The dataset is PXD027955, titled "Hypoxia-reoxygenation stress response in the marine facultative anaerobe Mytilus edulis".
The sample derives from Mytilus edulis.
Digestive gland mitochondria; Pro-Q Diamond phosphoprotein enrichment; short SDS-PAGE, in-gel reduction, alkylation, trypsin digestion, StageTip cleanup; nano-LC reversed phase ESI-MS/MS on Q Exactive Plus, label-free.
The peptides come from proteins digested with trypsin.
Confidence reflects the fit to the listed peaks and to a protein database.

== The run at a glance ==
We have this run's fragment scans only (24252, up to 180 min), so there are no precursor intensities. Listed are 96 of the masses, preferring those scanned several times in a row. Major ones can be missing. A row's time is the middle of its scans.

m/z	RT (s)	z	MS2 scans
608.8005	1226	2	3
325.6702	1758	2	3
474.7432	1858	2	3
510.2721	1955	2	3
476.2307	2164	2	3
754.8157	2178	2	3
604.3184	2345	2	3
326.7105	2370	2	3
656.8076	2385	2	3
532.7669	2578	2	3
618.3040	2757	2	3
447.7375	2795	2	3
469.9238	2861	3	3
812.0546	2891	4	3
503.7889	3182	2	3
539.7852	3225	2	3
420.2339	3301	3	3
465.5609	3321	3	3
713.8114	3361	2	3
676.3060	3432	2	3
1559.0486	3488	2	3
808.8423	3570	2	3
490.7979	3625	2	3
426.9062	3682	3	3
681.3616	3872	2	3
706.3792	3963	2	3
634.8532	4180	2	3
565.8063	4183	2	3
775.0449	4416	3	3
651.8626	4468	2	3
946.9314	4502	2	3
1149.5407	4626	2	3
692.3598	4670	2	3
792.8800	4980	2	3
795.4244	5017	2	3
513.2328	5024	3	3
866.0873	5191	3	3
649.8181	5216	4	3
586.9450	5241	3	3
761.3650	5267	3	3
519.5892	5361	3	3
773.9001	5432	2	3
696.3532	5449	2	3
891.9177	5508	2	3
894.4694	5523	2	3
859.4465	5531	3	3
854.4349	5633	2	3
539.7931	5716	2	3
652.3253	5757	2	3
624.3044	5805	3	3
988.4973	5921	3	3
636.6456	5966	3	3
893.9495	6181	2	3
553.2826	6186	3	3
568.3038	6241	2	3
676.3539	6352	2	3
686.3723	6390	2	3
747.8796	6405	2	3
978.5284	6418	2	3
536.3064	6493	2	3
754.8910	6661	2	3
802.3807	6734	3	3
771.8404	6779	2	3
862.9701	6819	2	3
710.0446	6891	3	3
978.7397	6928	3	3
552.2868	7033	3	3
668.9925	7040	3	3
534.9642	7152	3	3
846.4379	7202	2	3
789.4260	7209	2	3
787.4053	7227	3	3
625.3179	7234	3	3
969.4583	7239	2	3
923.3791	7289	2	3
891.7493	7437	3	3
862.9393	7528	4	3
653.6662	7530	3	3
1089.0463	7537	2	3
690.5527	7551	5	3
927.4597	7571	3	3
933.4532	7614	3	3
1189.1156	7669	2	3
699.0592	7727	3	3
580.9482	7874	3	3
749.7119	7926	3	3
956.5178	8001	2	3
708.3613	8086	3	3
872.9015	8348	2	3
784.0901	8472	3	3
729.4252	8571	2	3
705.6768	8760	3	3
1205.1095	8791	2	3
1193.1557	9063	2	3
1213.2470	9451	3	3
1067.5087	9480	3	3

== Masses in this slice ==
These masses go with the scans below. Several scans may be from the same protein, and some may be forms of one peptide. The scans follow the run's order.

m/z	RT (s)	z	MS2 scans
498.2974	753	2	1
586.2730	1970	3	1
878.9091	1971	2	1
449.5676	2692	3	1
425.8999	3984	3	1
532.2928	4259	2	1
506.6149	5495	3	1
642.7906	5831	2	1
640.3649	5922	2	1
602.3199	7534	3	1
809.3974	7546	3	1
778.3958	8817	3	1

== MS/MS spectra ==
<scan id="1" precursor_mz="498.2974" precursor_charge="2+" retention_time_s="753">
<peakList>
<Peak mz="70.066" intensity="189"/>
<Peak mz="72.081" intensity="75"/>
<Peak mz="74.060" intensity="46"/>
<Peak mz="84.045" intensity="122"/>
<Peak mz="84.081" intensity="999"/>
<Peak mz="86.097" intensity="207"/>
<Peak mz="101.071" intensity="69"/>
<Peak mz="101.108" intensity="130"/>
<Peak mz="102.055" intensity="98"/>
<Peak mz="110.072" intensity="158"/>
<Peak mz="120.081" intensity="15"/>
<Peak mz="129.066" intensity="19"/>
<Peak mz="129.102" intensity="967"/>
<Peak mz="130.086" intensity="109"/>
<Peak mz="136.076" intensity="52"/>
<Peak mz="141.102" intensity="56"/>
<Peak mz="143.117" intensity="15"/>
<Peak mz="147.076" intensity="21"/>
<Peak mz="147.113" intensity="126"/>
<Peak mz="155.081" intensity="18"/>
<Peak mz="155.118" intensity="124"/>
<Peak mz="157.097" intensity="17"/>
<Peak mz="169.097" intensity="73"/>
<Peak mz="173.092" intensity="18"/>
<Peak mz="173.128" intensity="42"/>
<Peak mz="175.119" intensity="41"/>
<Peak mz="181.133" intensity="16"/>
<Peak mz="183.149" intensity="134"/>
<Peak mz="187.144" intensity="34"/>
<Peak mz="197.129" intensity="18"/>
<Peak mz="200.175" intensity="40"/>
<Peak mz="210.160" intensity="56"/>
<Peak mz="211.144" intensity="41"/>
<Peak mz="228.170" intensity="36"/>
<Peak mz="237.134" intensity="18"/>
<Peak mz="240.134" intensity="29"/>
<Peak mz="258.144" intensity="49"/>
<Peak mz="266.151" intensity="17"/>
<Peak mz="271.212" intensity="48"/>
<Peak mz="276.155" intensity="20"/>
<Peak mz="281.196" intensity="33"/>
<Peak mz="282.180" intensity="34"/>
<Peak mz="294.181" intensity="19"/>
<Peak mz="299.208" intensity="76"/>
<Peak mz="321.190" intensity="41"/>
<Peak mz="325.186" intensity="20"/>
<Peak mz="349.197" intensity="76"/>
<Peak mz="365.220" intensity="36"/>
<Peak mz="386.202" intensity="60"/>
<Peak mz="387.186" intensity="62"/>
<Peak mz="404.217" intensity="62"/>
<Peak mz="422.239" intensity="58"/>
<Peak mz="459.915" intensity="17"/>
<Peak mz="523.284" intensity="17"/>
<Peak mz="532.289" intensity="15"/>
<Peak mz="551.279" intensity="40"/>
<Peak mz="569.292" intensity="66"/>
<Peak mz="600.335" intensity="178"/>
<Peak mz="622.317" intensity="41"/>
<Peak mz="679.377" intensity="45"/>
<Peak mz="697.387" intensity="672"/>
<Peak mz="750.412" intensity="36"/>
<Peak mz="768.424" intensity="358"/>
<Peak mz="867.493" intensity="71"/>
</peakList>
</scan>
Possible sequences:
  KVAPPVQEK (0.99)
Protein: CAP1_2 (MEDL_35363, A0A8S3SJS5)
Peak identities: [(147.113, "y1"), (276.155, "y2"), (404.217, "y3"), (600.335, "y5"), (697.387, "y6"), (349.197, "y6^2"), (768.424, "y7"), (867.493, "y8"), (228.170, "b2"), (299.208, "b3"), (129.102, "y1-18"), (130.086, "y1-17"), (258.144, "y2-18"), (386.202, "y3-18"), (387.186, "y3-17"), (679.377, "y6-18"), (750.412, "y7-18"), (210.160, "b2-18"), (211.144, "b2-17"), (281.196, "b3-18"), (282.180, "b3-17"), (101.108, "a1"), (200.175, "a2"), (271.212, "a3"), (141.102, "internal AP-28"), (169.097, "internal AP"), (197.129, "internal PV"), (266.151, "internal APP"), (294.181, "internal PPV"), (325.186, "internal PVQ"), (365.220, "internal VAPP"), (422.239, "internal PPVQ"), (551.279, "internal PPVQE"), (70.066, "immonium P"), (72.081, "immonium V"), (84.045, "immonium E-18"), (84.081, "immonium K-17"), (101.071, "immonium Q"), (102.055, "immonium E")]

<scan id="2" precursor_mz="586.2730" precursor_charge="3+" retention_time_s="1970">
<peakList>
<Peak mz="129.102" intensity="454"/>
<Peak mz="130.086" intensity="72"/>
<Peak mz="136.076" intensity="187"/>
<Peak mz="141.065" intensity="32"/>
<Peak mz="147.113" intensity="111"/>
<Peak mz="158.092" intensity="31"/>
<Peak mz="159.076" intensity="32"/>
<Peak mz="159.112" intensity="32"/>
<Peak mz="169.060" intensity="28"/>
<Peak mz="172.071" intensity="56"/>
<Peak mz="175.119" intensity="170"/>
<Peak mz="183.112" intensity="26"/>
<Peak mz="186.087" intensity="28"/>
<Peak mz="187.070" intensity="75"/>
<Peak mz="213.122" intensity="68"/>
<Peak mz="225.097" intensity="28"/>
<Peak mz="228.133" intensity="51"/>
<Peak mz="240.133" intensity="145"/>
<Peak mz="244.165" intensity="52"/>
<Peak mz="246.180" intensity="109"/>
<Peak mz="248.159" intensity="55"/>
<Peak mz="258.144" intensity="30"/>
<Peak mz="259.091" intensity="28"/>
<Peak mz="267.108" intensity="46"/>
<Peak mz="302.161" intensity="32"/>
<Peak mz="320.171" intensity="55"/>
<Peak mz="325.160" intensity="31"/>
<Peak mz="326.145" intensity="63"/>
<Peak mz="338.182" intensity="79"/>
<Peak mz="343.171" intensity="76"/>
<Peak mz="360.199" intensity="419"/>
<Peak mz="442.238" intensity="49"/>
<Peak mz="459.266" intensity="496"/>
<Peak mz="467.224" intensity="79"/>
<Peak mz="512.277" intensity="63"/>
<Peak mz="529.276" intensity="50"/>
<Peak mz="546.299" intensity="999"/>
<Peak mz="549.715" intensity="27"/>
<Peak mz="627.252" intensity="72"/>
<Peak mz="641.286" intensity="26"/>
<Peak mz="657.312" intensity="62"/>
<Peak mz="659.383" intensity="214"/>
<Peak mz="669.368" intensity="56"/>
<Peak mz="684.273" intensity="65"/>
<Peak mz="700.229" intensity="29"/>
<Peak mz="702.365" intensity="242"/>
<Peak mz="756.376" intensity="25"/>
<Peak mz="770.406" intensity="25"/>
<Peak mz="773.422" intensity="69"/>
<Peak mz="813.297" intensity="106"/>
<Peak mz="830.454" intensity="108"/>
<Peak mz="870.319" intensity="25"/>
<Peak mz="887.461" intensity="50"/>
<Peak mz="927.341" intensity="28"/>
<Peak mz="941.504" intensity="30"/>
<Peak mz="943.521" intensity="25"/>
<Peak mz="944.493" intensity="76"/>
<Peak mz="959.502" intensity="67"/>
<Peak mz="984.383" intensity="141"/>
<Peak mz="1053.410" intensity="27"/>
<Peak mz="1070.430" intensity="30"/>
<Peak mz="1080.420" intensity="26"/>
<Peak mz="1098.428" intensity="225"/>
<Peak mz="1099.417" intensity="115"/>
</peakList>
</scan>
Possible sequences:
  LSHEC[Carbamidomethyl]GEGGGNLSVGQR (0.99)
Protein: ABC-type glutathione-S-conjugate transporter (MEDL_58074, A0A8S3UR05)
Peak identities: [(175.119, "y1"), (360.199, "y3"), (459.266, "y4"), (546.299, "y5"), (659.383, "y6"), (773.422, "y7"), (830.454, "y8"), (887.461, "y9"), (944.493, "y10"), (338.182, "b3"), (467.224, "b4"), (627.252, "b5"), (684.273, "b6"), (984.383, "b10"), (1098.428, "b11"), (549.715, "b11^2"), (158.092, "y1-17"), (343.171, "y3-17"), (442.238, "y4-17"), (529.276, "y5-17"), (183.112, "b2-18"), (320.171, "b3-18"), (1080.420, "b11-18"), (1070.430, "a11"), (159.076, "internal GE-28"), (169.060, "internal GE-18"), (172.071, "internal GN"), (186.087, "internal GQ"), (187.070, "internal GE"), (225.097, "internal SH"), (228.133, "internal NL"), (267.108, "internal HE")]

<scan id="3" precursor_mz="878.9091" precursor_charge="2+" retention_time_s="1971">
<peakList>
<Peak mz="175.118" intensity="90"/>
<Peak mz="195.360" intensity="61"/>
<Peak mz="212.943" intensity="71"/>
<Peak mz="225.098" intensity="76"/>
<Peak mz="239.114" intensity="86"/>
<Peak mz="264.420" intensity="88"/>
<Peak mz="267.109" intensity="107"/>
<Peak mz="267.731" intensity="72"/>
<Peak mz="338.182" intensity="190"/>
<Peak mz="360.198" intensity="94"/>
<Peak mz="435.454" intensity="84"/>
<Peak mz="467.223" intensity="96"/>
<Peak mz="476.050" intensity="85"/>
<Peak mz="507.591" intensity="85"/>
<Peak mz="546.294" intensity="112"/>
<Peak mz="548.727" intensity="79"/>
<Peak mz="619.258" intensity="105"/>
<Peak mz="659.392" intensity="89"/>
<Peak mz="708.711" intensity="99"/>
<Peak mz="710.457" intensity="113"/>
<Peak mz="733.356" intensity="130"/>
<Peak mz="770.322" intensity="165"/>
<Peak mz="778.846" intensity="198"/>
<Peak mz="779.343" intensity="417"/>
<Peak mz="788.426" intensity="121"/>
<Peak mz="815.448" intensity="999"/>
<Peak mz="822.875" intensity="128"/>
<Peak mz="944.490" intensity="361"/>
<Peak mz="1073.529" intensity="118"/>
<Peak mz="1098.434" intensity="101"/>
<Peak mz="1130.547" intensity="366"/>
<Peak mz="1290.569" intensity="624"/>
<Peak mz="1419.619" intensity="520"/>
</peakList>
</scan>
The same neutral mass as scan 2, at another charge and at about the same time. Shared peaks include scan 2's b3, b4, b11, y1, y3, y5, y6 and y10.
Possible sequences:
  LSHEC[Carbamidomethyl]GEGGGNLSVGQR (0.99)
Protein: ABC-type glutathione-S-conjugate transporter (MEDL_58074, A0A8S3UR05)
Peak identities: [(175.118, "y1"), (360.198, "y3"), (546.294, "y5"), (659.392, "y6"), (944.490, "y10"), (1073.529, "y11"), (1130.547, "y12"), (1290.569, "y13"), (1419.619, "y14"), (778.846, "y15^2"), (338.182, "b3"), (467.223, "b4"), (1098.434, "b11"), (770.322, "y15-17^2"), (225.098, "internal SH"), (239.114, "internal HE-28"), (267.109, "internal HE")]

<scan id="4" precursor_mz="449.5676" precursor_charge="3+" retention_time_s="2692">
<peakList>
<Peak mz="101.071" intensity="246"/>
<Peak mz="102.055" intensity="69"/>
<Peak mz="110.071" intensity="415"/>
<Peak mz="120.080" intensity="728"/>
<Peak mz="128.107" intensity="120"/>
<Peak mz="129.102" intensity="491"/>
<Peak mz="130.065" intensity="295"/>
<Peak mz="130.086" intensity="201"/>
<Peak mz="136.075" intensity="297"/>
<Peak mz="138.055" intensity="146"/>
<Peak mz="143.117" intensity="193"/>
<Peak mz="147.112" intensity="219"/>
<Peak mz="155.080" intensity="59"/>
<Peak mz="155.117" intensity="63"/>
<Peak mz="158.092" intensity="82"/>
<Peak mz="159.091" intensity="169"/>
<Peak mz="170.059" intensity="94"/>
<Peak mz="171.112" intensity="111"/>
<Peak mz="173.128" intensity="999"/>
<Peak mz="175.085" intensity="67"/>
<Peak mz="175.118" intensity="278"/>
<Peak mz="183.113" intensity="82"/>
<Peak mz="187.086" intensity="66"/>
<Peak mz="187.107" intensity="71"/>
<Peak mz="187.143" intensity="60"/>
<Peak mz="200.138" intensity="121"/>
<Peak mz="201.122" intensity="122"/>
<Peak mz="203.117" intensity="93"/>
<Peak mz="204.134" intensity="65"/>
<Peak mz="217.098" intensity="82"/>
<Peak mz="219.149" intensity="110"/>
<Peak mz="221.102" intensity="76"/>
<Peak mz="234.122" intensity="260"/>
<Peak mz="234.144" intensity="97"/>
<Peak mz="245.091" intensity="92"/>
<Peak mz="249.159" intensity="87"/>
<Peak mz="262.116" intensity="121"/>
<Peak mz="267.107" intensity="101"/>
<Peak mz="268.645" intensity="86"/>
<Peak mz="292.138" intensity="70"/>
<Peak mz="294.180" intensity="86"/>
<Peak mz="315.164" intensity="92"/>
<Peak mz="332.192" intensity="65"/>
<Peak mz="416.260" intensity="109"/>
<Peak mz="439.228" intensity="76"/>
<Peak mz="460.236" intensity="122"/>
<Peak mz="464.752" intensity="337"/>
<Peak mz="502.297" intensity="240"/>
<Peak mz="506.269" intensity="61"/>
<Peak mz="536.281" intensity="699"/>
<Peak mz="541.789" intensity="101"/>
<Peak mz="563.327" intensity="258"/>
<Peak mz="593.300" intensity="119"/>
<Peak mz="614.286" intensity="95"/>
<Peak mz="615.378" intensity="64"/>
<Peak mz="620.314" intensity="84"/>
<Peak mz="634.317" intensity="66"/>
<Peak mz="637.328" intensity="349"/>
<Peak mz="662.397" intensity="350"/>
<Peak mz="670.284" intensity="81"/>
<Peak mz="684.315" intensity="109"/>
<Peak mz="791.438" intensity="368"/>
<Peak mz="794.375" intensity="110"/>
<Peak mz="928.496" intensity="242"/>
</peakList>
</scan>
Possible sequences:
  TVAM[Oxidation]HEVFLQR (0.99)
Protein: SNX5_6_32 (MEDL_42952, A0A8S3TJB8)
Peak identities: [(175.118, "y1"), (416.260, "y3"), (563.327, "y4"), (662.397, "y5"), (791.438, "y6"), (928.496, "y7"), (464.752, "y7^2"), (201.122, "b2"), (158.092, "y1-17"), (183.113, "b2-18"), (173.128, "a2"), (101.071, "immonium Q"), (102.055, "immonium E"), (110.071, "immonium H"), (120.080, "immonium F")]

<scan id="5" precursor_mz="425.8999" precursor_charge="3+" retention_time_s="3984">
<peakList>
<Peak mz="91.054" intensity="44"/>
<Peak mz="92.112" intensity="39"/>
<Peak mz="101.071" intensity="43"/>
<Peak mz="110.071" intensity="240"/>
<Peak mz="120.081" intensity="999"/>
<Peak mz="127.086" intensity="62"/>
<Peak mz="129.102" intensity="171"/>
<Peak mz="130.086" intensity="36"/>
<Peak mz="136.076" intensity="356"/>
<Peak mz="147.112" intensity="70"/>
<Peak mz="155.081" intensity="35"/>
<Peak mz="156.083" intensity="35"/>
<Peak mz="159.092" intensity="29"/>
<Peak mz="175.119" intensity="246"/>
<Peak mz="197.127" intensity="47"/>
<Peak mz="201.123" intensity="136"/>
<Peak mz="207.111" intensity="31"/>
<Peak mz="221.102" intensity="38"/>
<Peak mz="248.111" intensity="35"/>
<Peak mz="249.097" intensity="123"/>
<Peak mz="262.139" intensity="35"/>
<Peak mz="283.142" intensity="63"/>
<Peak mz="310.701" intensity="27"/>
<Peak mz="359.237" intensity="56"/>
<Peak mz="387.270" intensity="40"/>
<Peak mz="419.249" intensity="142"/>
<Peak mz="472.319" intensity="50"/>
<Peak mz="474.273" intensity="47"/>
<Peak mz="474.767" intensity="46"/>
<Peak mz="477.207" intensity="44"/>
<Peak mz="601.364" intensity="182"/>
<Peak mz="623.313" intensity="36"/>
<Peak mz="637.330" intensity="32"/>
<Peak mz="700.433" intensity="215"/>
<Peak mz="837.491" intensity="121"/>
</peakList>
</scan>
Possible sequences:
  FYQHVELLAR (0.99)
Protein: protein-tyrosine-phosphatase (MEDL_7018, A0A8S3Q5G3)
Peak identities: [(175.119, "y1"), (359.237, "y3"), (472.319, "y4"), (601.364, "y5"), (700.433, "y6"), (837.491, "y7"), (419.249, "y7^2"), (474.273, "y8-18^2"), (474.767, "y8-17^2"), (283.142, "a2"), (101.071, "immonium Q"), (110.071, "immonium H"), (120.081, "immonium F"), (136.076, "immonium Y")]

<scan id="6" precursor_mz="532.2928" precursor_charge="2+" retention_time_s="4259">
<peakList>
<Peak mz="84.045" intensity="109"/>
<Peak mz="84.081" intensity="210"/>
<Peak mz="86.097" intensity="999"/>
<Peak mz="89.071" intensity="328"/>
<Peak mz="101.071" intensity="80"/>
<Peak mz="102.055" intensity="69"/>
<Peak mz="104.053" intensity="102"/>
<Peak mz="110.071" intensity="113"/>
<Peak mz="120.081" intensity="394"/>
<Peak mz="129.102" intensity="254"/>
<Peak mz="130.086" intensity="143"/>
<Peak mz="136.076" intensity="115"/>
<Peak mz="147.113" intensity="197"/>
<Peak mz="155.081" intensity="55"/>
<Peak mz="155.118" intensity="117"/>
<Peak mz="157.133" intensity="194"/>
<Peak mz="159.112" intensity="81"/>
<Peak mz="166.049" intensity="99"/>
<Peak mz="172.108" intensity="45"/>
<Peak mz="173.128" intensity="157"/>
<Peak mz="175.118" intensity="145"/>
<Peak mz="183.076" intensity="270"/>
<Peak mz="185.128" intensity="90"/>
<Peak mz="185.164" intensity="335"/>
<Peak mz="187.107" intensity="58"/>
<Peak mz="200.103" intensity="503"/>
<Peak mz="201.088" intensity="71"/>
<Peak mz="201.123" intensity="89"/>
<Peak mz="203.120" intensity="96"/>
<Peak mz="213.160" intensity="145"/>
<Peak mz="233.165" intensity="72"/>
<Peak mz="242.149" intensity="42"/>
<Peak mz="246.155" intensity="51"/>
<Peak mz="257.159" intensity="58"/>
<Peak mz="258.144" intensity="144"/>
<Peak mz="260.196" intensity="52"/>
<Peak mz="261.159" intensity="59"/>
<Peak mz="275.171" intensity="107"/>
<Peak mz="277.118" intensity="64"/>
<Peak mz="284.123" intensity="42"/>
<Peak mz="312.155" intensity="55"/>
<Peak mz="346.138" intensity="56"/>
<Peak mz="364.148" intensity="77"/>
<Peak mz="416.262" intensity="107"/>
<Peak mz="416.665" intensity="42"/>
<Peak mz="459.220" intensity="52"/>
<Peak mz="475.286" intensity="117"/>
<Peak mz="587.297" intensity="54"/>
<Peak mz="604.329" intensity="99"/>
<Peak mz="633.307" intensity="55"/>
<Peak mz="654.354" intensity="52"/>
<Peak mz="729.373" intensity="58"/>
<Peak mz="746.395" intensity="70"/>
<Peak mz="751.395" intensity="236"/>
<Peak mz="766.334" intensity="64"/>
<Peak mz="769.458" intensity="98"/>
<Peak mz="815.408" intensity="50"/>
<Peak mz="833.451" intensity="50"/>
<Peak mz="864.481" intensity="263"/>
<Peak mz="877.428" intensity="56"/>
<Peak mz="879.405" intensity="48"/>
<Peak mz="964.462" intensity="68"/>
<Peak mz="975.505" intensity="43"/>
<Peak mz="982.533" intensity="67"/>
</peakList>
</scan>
Possible sequences:
  AQLFESLQK (0.99)
Protein: CAP1_2 (MEDL_35363, A0A8S3SJS5)
Peak identities: [(147.113, "y1"), (275.171, "y2"), (475.286, "y4"), (604.329, "y5"), (751.395, "y6"), (864.481, "y7"), (200.103, "b2"), (129.102, "y1-18"), (130.086, "y1-17"), (257.159, "y2-18"), (258.144, "y2-17"), (587.297, "y5-17"), (975.505, "y8-17"), (183.076, "b2-17"), (172.108, "a2"), (173.128, "internal SL-28"), (201.123, "internal SL"), (233.165, "internal LF-28"), (242.149, "internal QL"), (261.159, "internal LF"), (277.118, "internal FE"), (346.138, "internal FES-18"), (364.148, "internal FES"), (84.045, "immonium E-18"), (84.081, "immonium K-17"), (86.097, "immonium L/I"), (101.071, "immonium Q"), (102.055, "immonium E"), (120.081, "immonium F")]

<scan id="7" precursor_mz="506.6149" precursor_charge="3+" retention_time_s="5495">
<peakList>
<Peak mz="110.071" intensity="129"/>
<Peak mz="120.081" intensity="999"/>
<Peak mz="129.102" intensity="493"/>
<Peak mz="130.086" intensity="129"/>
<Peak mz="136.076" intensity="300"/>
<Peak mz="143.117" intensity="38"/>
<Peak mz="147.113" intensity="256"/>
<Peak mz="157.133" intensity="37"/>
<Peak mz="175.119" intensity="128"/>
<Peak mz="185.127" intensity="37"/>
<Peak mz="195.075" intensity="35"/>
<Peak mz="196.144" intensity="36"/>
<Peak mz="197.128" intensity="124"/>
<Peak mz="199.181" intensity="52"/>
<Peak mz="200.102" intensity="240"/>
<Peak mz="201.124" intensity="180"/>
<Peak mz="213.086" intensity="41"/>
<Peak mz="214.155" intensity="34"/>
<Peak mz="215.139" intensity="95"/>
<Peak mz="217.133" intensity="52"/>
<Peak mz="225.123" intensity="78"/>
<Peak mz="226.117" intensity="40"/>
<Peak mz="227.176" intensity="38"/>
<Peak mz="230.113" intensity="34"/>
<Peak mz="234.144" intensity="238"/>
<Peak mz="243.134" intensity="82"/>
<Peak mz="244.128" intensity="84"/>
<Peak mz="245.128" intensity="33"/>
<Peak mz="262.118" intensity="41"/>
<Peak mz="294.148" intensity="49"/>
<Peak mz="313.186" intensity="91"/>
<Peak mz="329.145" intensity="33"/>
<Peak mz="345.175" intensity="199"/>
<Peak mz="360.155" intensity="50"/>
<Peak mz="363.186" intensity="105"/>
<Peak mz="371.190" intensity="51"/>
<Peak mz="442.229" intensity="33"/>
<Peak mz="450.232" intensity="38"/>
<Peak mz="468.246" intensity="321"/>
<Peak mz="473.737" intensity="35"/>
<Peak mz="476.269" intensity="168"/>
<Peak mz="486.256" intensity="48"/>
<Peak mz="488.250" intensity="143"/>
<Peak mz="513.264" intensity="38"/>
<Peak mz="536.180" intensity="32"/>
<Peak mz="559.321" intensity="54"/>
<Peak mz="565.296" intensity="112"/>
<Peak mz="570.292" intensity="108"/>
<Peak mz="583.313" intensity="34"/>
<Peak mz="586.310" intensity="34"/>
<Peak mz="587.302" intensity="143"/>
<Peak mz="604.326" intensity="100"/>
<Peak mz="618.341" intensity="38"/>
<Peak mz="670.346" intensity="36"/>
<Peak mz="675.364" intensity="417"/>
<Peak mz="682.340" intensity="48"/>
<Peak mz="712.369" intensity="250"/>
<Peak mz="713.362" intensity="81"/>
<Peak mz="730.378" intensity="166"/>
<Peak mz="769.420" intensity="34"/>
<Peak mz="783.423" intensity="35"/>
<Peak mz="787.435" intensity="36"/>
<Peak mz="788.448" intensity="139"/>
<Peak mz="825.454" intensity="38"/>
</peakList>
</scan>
Possible sequences:
  EIKDPFIAQLESK (0.90)
Protein: NME8 (MEDL_10408, A0A8S3QGN5)
Peak identities: [(147.113, "y1"), (234.144, "y2"), (363.186, "y3"), (476.269, "y4"), (604.326, "y5"), (675.364, "y6"), (788.448, "y7"), (243.134, "b2"), (486.256, "b4"), (583.313, "b5"), (730.378, "b6"), (129.102, "y1-18"), (130.086, "y1-17"), (345.175, "y3-18"), (586.310, "y5-18"), (587.302, "y5-17"), (225.123, "b2-18"), (468.246, "b4-18"), (565.296, "b5-18"), (712.369, "b6-18"), (825.454, "b7-18"), (513.264, "b9-17^2"), (215.139, "a2"), (157.133, "internal IA-28"), (185.127, "internal IA"), (200.102, "internal AQ"), (213.086, "internal DP"), (217.133, "internal PF-28"), (244.128, "internal KD"), (245.128, "internal PF"), (313.186, "internal IAQ"), (360.155, "internal DPF"), (371.190, "internal QLE"), (442.229, "internal AQLE"), (488.250, "internal KDPF"), (120.081, "immonium F")]

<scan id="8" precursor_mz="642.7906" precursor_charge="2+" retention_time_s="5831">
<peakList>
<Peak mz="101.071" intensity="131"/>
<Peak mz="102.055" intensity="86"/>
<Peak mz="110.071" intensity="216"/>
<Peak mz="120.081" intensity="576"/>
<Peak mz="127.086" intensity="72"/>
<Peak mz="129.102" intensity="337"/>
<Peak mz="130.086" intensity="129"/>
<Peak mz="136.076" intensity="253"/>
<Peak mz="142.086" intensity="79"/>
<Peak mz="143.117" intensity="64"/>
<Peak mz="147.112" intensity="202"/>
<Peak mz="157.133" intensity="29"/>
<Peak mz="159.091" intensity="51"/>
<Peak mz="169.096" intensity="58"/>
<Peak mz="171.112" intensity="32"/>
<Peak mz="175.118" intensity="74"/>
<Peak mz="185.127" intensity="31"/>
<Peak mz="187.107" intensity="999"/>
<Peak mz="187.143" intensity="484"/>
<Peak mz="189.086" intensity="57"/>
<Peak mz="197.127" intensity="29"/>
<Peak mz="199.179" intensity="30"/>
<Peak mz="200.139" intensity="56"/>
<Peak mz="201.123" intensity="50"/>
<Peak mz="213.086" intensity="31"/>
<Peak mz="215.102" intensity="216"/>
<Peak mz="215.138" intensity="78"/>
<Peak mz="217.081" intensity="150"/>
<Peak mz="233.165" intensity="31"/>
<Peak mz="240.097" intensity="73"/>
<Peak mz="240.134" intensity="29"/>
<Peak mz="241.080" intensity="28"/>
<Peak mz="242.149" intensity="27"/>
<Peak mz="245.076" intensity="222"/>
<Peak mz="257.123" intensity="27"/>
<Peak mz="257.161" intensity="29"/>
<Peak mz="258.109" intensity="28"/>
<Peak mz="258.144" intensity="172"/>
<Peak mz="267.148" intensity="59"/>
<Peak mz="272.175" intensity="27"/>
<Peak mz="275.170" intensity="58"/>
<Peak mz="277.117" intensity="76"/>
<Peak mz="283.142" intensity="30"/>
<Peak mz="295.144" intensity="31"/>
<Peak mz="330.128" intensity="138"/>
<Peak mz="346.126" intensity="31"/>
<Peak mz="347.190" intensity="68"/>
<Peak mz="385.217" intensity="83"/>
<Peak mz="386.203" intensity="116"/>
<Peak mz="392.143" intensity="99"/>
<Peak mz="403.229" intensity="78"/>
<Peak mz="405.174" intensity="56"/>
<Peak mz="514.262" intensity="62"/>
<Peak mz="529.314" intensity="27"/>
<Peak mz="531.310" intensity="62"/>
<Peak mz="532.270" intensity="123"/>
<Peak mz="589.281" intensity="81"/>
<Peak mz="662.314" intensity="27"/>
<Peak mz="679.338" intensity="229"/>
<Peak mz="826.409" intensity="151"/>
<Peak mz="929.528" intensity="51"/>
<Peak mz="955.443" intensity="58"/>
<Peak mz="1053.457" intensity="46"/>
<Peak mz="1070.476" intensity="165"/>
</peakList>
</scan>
Possible sequences:
  DVDEFFEQQK (0.99)
Protein: SNX5_6_32 (MEDL_42952, A0A8S3TJB8)
Peak identities: [(147.112, "y1"), (275.170, "y2"), (403.229, "y3"), (532.270, "y4"), (679.338, "y5"), (826.409, "y6"), (955.443, "y7"), (1070.476, "y8"), (215.102, "b2"), (330.128, "b3"), (129.102, "y1-18"), (130.086, "y1-17"), (257.161, "y2-18"), (258.144, "y2-17"), (385.217, "y3-18"), (386.203, "y3-17"), (514.262, "y4-18"), (662.314, "y5-17"), (1053.457, "y8-17"), (187.107, "a2"), (217.081, "internal DE-28"), (240.097, "internal EQ-18"), (245.076, "internal DE"), (257.123, "internal QQ"), (258.109, "internal EQ"), (267.148, "internal FF-28"), (277.117, "internal EF"), (295.144, "internal FF"), (392.143, "internal DEF"), (405.174, "internal FEQ"), (101.071, "immonium Q"), (102.055, "immonium E"), (120.081, "immonium F")]

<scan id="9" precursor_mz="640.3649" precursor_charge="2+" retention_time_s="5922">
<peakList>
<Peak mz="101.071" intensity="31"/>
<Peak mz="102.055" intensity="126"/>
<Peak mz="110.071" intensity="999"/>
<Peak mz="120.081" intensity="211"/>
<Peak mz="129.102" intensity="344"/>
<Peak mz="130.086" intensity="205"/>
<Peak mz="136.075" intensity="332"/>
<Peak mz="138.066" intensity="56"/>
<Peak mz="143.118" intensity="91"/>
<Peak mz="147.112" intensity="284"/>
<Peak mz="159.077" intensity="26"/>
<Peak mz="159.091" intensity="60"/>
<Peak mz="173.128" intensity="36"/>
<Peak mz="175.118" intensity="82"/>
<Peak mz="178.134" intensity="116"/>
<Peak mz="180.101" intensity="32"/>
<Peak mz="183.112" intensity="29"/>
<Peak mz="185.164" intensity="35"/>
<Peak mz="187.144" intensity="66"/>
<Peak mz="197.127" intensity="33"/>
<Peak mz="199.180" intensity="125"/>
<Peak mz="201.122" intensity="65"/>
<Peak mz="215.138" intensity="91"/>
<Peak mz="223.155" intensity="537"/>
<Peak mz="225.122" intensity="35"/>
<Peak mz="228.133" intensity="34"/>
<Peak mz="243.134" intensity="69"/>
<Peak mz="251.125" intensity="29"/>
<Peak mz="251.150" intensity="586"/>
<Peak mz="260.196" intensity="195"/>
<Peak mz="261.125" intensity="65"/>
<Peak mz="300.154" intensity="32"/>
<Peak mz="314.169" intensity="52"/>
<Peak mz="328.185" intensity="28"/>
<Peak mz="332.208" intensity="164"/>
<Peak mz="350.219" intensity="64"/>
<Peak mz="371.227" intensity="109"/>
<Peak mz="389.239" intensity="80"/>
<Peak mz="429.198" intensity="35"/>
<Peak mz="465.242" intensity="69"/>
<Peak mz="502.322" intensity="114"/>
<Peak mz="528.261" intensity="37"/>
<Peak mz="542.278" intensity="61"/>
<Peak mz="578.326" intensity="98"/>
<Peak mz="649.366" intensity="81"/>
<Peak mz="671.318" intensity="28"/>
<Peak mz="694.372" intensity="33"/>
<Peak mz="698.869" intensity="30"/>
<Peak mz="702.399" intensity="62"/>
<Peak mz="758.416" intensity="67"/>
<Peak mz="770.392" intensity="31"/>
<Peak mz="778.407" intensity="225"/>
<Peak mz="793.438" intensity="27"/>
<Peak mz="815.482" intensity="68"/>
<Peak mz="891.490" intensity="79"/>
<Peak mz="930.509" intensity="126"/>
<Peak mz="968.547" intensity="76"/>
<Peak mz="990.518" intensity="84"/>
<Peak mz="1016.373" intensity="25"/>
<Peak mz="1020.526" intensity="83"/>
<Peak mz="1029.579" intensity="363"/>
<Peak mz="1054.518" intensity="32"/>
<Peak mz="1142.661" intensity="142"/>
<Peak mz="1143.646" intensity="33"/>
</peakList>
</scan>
Possible sequences:
  HLVDLAELELK (0.99)
Protein: SNX5_6_32 (MEDL_42952, A0A8S3TJB8)
Peak identities: [(147.112, "y1"), (260.196, "y2"), (389.239, "y3"), (502.322, "y4"), (702.399, "y6"), (815.482, "y7"), (930.509, "y8"), (1029.579, "y9"), (1142.661, "y10"), (251.150, "b2"), (350.219, "b3"), (465.242, "b4"), (578.326, "b5"), (649.366, "b6"), (778.407, "b7"), (891.490, "b8"), (1020.526, "b9"), (129.102, "y1-18"), (130.086, "y1-17"), (371.227, "y3-18"), (332.208, "b3-18"), (223.155, "a2"), (215.138, "internal EL-28"), (225.122, "internal EL-18"), (243.134, "internal EL"), (300.154, "internal DLA"), (314.169, "internal LAE"), (328.185, "internal LVD"), (429.198, "internal DLAE"), (102.055, "immonium E"), (110.071, "immonium H")]

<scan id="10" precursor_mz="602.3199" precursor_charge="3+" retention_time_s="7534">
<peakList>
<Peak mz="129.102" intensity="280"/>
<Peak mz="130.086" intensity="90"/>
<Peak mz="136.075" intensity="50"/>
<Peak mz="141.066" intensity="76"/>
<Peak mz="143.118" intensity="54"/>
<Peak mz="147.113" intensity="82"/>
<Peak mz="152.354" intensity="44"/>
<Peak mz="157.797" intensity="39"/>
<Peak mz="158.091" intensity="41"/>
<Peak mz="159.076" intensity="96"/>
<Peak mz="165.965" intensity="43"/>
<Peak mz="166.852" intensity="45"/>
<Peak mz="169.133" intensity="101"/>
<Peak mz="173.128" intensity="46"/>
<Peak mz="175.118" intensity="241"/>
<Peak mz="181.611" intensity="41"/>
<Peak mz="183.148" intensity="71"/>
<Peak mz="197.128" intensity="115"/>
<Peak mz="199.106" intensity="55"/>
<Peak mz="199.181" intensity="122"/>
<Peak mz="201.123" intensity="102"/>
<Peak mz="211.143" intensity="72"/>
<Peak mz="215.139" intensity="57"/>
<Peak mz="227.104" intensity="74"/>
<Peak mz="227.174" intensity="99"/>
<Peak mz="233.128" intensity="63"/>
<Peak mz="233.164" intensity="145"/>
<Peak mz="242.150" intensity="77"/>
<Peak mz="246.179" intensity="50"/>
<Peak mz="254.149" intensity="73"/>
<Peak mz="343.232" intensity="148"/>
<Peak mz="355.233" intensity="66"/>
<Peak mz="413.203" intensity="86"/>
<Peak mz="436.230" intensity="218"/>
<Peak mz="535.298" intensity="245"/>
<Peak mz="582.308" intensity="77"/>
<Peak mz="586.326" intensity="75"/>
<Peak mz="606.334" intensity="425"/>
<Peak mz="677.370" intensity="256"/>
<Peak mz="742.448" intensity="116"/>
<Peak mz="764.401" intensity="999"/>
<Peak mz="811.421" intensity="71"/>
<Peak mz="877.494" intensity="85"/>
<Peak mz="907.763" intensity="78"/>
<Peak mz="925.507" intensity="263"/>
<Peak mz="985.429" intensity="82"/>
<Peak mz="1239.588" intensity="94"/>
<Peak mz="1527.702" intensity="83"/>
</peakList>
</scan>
Possible sequences:
  LLQPLSDC[Carbamidomethyl]ISAAVNFR selected as M+1 (0.99)
Protein: CAP1_2 (MEDL_35363, A0A8S3SJS5)
Peak identities: [(175.118, "y1"), (436.230, "y3"), (535.298, "y4"), (606.334, "y5"), (677.370, "y6"), (764.401, "y7"), (877.494, "y8"), (1239.588, "y11"), (227.174, "b2"), (355.233, "b3"), (158.091, "y1-17"), (199.181, "a2"), (141.066, "internal SA-18"), (159.076, "internal SA"), (173.128, "internal LS-28"), (183.148, "internal PL-28"), (201.123, "internal LS"), (211.143, "internal PL"), (242.150, "internal LQ"), (413.203, "internal PLSD")]

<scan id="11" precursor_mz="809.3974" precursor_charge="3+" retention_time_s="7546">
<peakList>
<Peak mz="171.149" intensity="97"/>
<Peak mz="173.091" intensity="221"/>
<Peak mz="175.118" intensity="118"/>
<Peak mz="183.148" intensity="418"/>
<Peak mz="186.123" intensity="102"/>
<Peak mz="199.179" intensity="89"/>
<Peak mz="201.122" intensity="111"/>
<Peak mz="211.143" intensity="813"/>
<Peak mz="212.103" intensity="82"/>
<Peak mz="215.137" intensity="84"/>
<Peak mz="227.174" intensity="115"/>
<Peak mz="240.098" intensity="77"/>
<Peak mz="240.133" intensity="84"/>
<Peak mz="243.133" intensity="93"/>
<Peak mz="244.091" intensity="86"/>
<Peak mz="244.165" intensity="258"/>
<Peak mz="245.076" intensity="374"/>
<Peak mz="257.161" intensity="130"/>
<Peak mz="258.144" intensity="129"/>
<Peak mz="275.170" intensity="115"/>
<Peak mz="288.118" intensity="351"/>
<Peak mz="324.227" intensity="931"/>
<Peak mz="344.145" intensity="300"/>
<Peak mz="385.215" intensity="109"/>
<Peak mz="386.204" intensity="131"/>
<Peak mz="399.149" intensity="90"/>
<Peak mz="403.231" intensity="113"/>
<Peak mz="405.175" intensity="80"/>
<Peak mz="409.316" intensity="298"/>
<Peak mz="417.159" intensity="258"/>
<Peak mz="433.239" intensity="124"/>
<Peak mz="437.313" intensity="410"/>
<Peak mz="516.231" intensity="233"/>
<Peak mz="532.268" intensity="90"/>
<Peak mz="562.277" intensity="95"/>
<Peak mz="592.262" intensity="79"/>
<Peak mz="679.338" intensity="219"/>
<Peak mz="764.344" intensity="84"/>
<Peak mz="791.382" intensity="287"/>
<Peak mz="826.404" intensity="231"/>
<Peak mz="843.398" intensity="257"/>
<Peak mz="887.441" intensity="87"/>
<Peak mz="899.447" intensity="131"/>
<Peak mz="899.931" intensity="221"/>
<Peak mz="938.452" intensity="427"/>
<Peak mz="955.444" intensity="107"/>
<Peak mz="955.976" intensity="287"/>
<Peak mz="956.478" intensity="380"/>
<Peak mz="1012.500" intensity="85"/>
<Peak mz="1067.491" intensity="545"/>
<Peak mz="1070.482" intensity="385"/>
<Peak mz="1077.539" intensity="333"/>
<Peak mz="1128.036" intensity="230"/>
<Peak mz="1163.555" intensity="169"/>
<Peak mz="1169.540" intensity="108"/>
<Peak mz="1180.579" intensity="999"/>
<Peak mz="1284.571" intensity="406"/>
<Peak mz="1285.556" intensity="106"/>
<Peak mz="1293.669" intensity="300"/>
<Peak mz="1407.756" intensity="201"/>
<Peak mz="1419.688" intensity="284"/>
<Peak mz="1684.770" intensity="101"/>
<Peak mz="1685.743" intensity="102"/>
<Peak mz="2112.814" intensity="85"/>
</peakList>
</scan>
Against scan 8, the neutral mass is about 1141.60 Da heavier. Recurring here: scan 8's y2, y3, y4, y5, y6, y7 and y8.
Possible sequences:
  TADEVLLSGQKDVDEFFEQQK (0.99)
Protein: SNX5_6_32 (MEDL_42952, A0A8S3TJB8)
Peak identities: [(275.170, "y2"), (403.231, "y3"), (532.268, "y4"), (679.338, "y5"), (826.404, "y6"), (955.444, "y7"), (1070.482, "y8"), (1169.540, "y9"), (1284.571, "y10"), (1684.770, "y14"), (899.447, "y15^2"), (955.976, "y16^2"), (173.091, "b2"), (288.118, "b3"), (417.159, "b4"), (516.231, "b5"), (257.161, "y2-18"), (258.144, "y2-17"), (385.215, "y3-18"), (386.204, "y3-17"), (399.149, "b4-18"), (1067.491, "b19-18^2"), (344.145, "internal DEV"), (405.175, "internal FEQ"), (956.478, "y16^2 isotope")]
Probable co-eluting peptide: LPLIIEFTQESAQK/2 at m/z 808.95, with b2 211.143, b3 324.227, y4 433.239, b4 437.313, y5 562.277, y7 791.382, y8 938.452, y10 1180.579, y11 1293.669

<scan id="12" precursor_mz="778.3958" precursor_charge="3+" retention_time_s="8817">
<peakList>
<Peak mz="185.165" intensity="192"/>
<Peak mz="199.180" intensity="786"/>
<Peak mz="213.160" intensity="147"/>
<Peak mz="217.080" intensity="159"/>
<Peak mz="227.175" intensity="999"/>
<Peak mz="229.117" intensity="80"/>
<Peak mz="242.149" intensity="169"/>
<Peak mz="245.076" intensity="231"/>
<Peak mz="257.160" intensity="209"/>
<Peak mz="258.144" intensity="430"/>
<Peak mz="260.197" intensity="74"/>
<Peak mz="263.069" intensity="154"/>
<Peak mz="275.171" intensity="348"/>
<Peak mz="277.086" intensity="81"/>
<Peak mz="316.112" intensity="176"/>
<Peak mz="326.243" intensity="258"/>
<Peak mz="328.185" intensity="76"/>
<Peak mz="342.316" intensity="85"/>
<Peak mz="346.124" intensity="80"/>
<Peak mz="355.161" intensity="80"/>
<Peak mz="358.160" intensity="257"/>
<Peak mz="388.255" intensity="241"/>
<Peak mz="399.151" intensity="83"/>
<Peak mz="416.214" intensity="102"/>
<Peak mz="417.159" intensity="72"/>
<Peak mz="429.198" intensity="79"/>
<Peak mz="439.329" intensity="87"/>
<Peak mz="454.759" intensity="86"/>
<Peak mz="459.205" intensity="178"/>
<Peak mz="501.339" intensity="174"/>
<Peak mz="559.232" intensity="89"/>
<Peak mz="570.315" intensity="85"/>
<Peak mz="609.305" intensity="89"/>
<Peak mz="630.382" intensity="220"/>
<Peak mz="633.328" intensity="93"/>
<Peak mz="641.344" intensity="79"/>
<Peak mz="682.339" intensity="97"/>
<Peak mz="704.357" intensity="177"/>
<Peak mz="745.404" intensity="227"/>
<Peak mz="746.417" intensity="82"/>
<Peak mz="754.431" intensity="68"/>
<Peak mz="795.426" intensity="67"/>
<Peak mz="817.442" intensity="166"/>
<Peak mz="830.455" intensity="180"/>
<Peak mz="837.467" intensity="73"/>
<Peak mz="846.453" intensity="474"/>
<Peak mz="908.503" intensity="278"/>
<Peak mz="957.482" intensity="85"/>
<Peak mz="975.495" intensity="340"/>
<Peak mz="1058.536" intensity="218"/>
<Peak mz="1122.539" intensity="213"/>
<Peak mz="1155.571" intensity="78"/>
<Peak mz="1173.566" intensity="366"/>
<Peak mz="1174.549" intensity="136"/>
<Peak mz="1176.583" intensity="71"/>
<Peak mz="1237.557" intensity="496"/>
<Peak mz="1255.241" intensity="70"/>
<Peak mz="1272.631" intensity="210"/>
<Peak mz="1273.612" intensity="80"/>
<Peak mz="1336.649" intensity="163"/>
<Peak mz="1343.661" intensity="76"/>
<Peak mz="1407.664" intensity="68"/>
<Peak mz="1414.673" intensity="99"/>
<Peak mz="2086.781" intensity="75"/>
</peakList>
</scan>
Possible sequences:
  ILVLDEATAAVDM[Oxidation]ETDELIQK (0.99)
Protein: ABC-type glutathione-S-conjugate transporter (MEDL_58074, A0A8S3UR05)
Peak identities: [(275.171, "y2"), (388.255, "y3"), (501.339, "y4"), (630.382, "y5"), (745.404, "y6"), (846.453, "y7"), (975.495, "y8"), (1122.539, "y9"), (1237.557, "y10"), (1407.664, "y12"), (227.175, "b2"), (326.243, "b3"), (439.329, "b4"), (754.431, "b7"), (257.160, "y2-18"), (258.144, "y2-17"), (957.482, "y8-18"), (1058.536, "y9-64"), (1173.566, "y10-64"), (1272.631, "y11-64"), (1343.661, "y12-64"), (837.467, "b8-18"), (908.503, "b9-18"), (199.180, "a2"), (185.165, "internal LV-28"), (213.160, "internal LV"), (217.080, "internal TD"), (229.117, "internal LD"), (242.149, "internal IQ"), (245.076, "internal DE"), (263.069, "internal DM[Oxidation]"), (277.086, "internal M[Oxidation]E"), (316.112, "internal DEA"), (328.185, "internal VLD"), (346.124, "internal ETD"), (358.160, "internal LDE"), (417.159, "internal DEAT"), (429.198, "internal LDEA"), (459.205, "internal TDEL")]

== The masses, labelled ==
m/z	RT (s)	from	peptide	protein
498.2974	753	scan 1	KVAPPVQEK	CAP1_2 (A0A8S3SJS5)
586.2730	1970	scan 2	LSHEC[Carbamidomethyl]GEGGGNLSVGQR	ABC-type glutathione-S-conjugate transporter (A0A8S3UR05)
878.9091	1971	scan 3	LSHEC[Carbamidomethyl]GEGGGNLSVGQR	ABC-type glutathione-S-conjugate transporter (A0A8S3UR05)
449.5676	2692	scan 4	TVAM[Oxidation]HEVFLQR	SNX5_6_32 (A0A8S3TJB8)
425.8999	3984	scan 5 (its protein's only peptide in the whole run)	FYQHVELLAR	protein-tyrosine-phosphatase (A0A8S3Q5G3) (rests on one peptide)
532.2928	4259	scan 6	AQLFESLQK	CAP1_2 (A0A8S3SJS5)
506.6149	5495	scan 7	EIKDPFIAQLESK	NME8 (A0A8S3QGN5)
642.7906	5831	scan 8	DVDEFFEQQK	SNX5_6_32 (A0A8S3TJB8)
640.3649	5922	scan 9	HLVDLAELELK	SNX5_6_32 (A0A8S3TJB8)
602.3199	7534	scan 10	LLQPLSDC[Carbamidomethyl]ISAAVNFR selected as M+1	CAP1_2 (A0A8S3SJS5)
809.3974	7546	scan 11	TADEVLLSGQKDVDEFFEQQK	SNX5_6_32 (A0A8S3TJB8)
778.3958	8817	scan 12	ILVLDEATAAVDM[Oxidation]ETDELIQK	ABC-type glutathione-S-conjugate transporter (A0A8S3UR05)

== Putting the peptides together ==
- Scans 1, 6 and 10: 3 peptides of CAP1_2 (MEDL_35363, A0A8S3SJS5). These scans cover residues 629-637, 786-801 and 942-950 of its 1167 residues.
- Scans 2, 3 and 12: 2 peptides of ABC-type glutathione-S-conjugate transporter (MEDL_58074, A0A8S3UR05). These scans cover residues 1580-1596 and 1611-1631 of its 1942 residues.
- Scans 4, 8, 9 and 11: 4 peptides of SNX5_6_32 (MEDL_42952, A0A8S3TJB8). These scans cover residues 408-418, 462-482 and 644-654 of its 674 residues.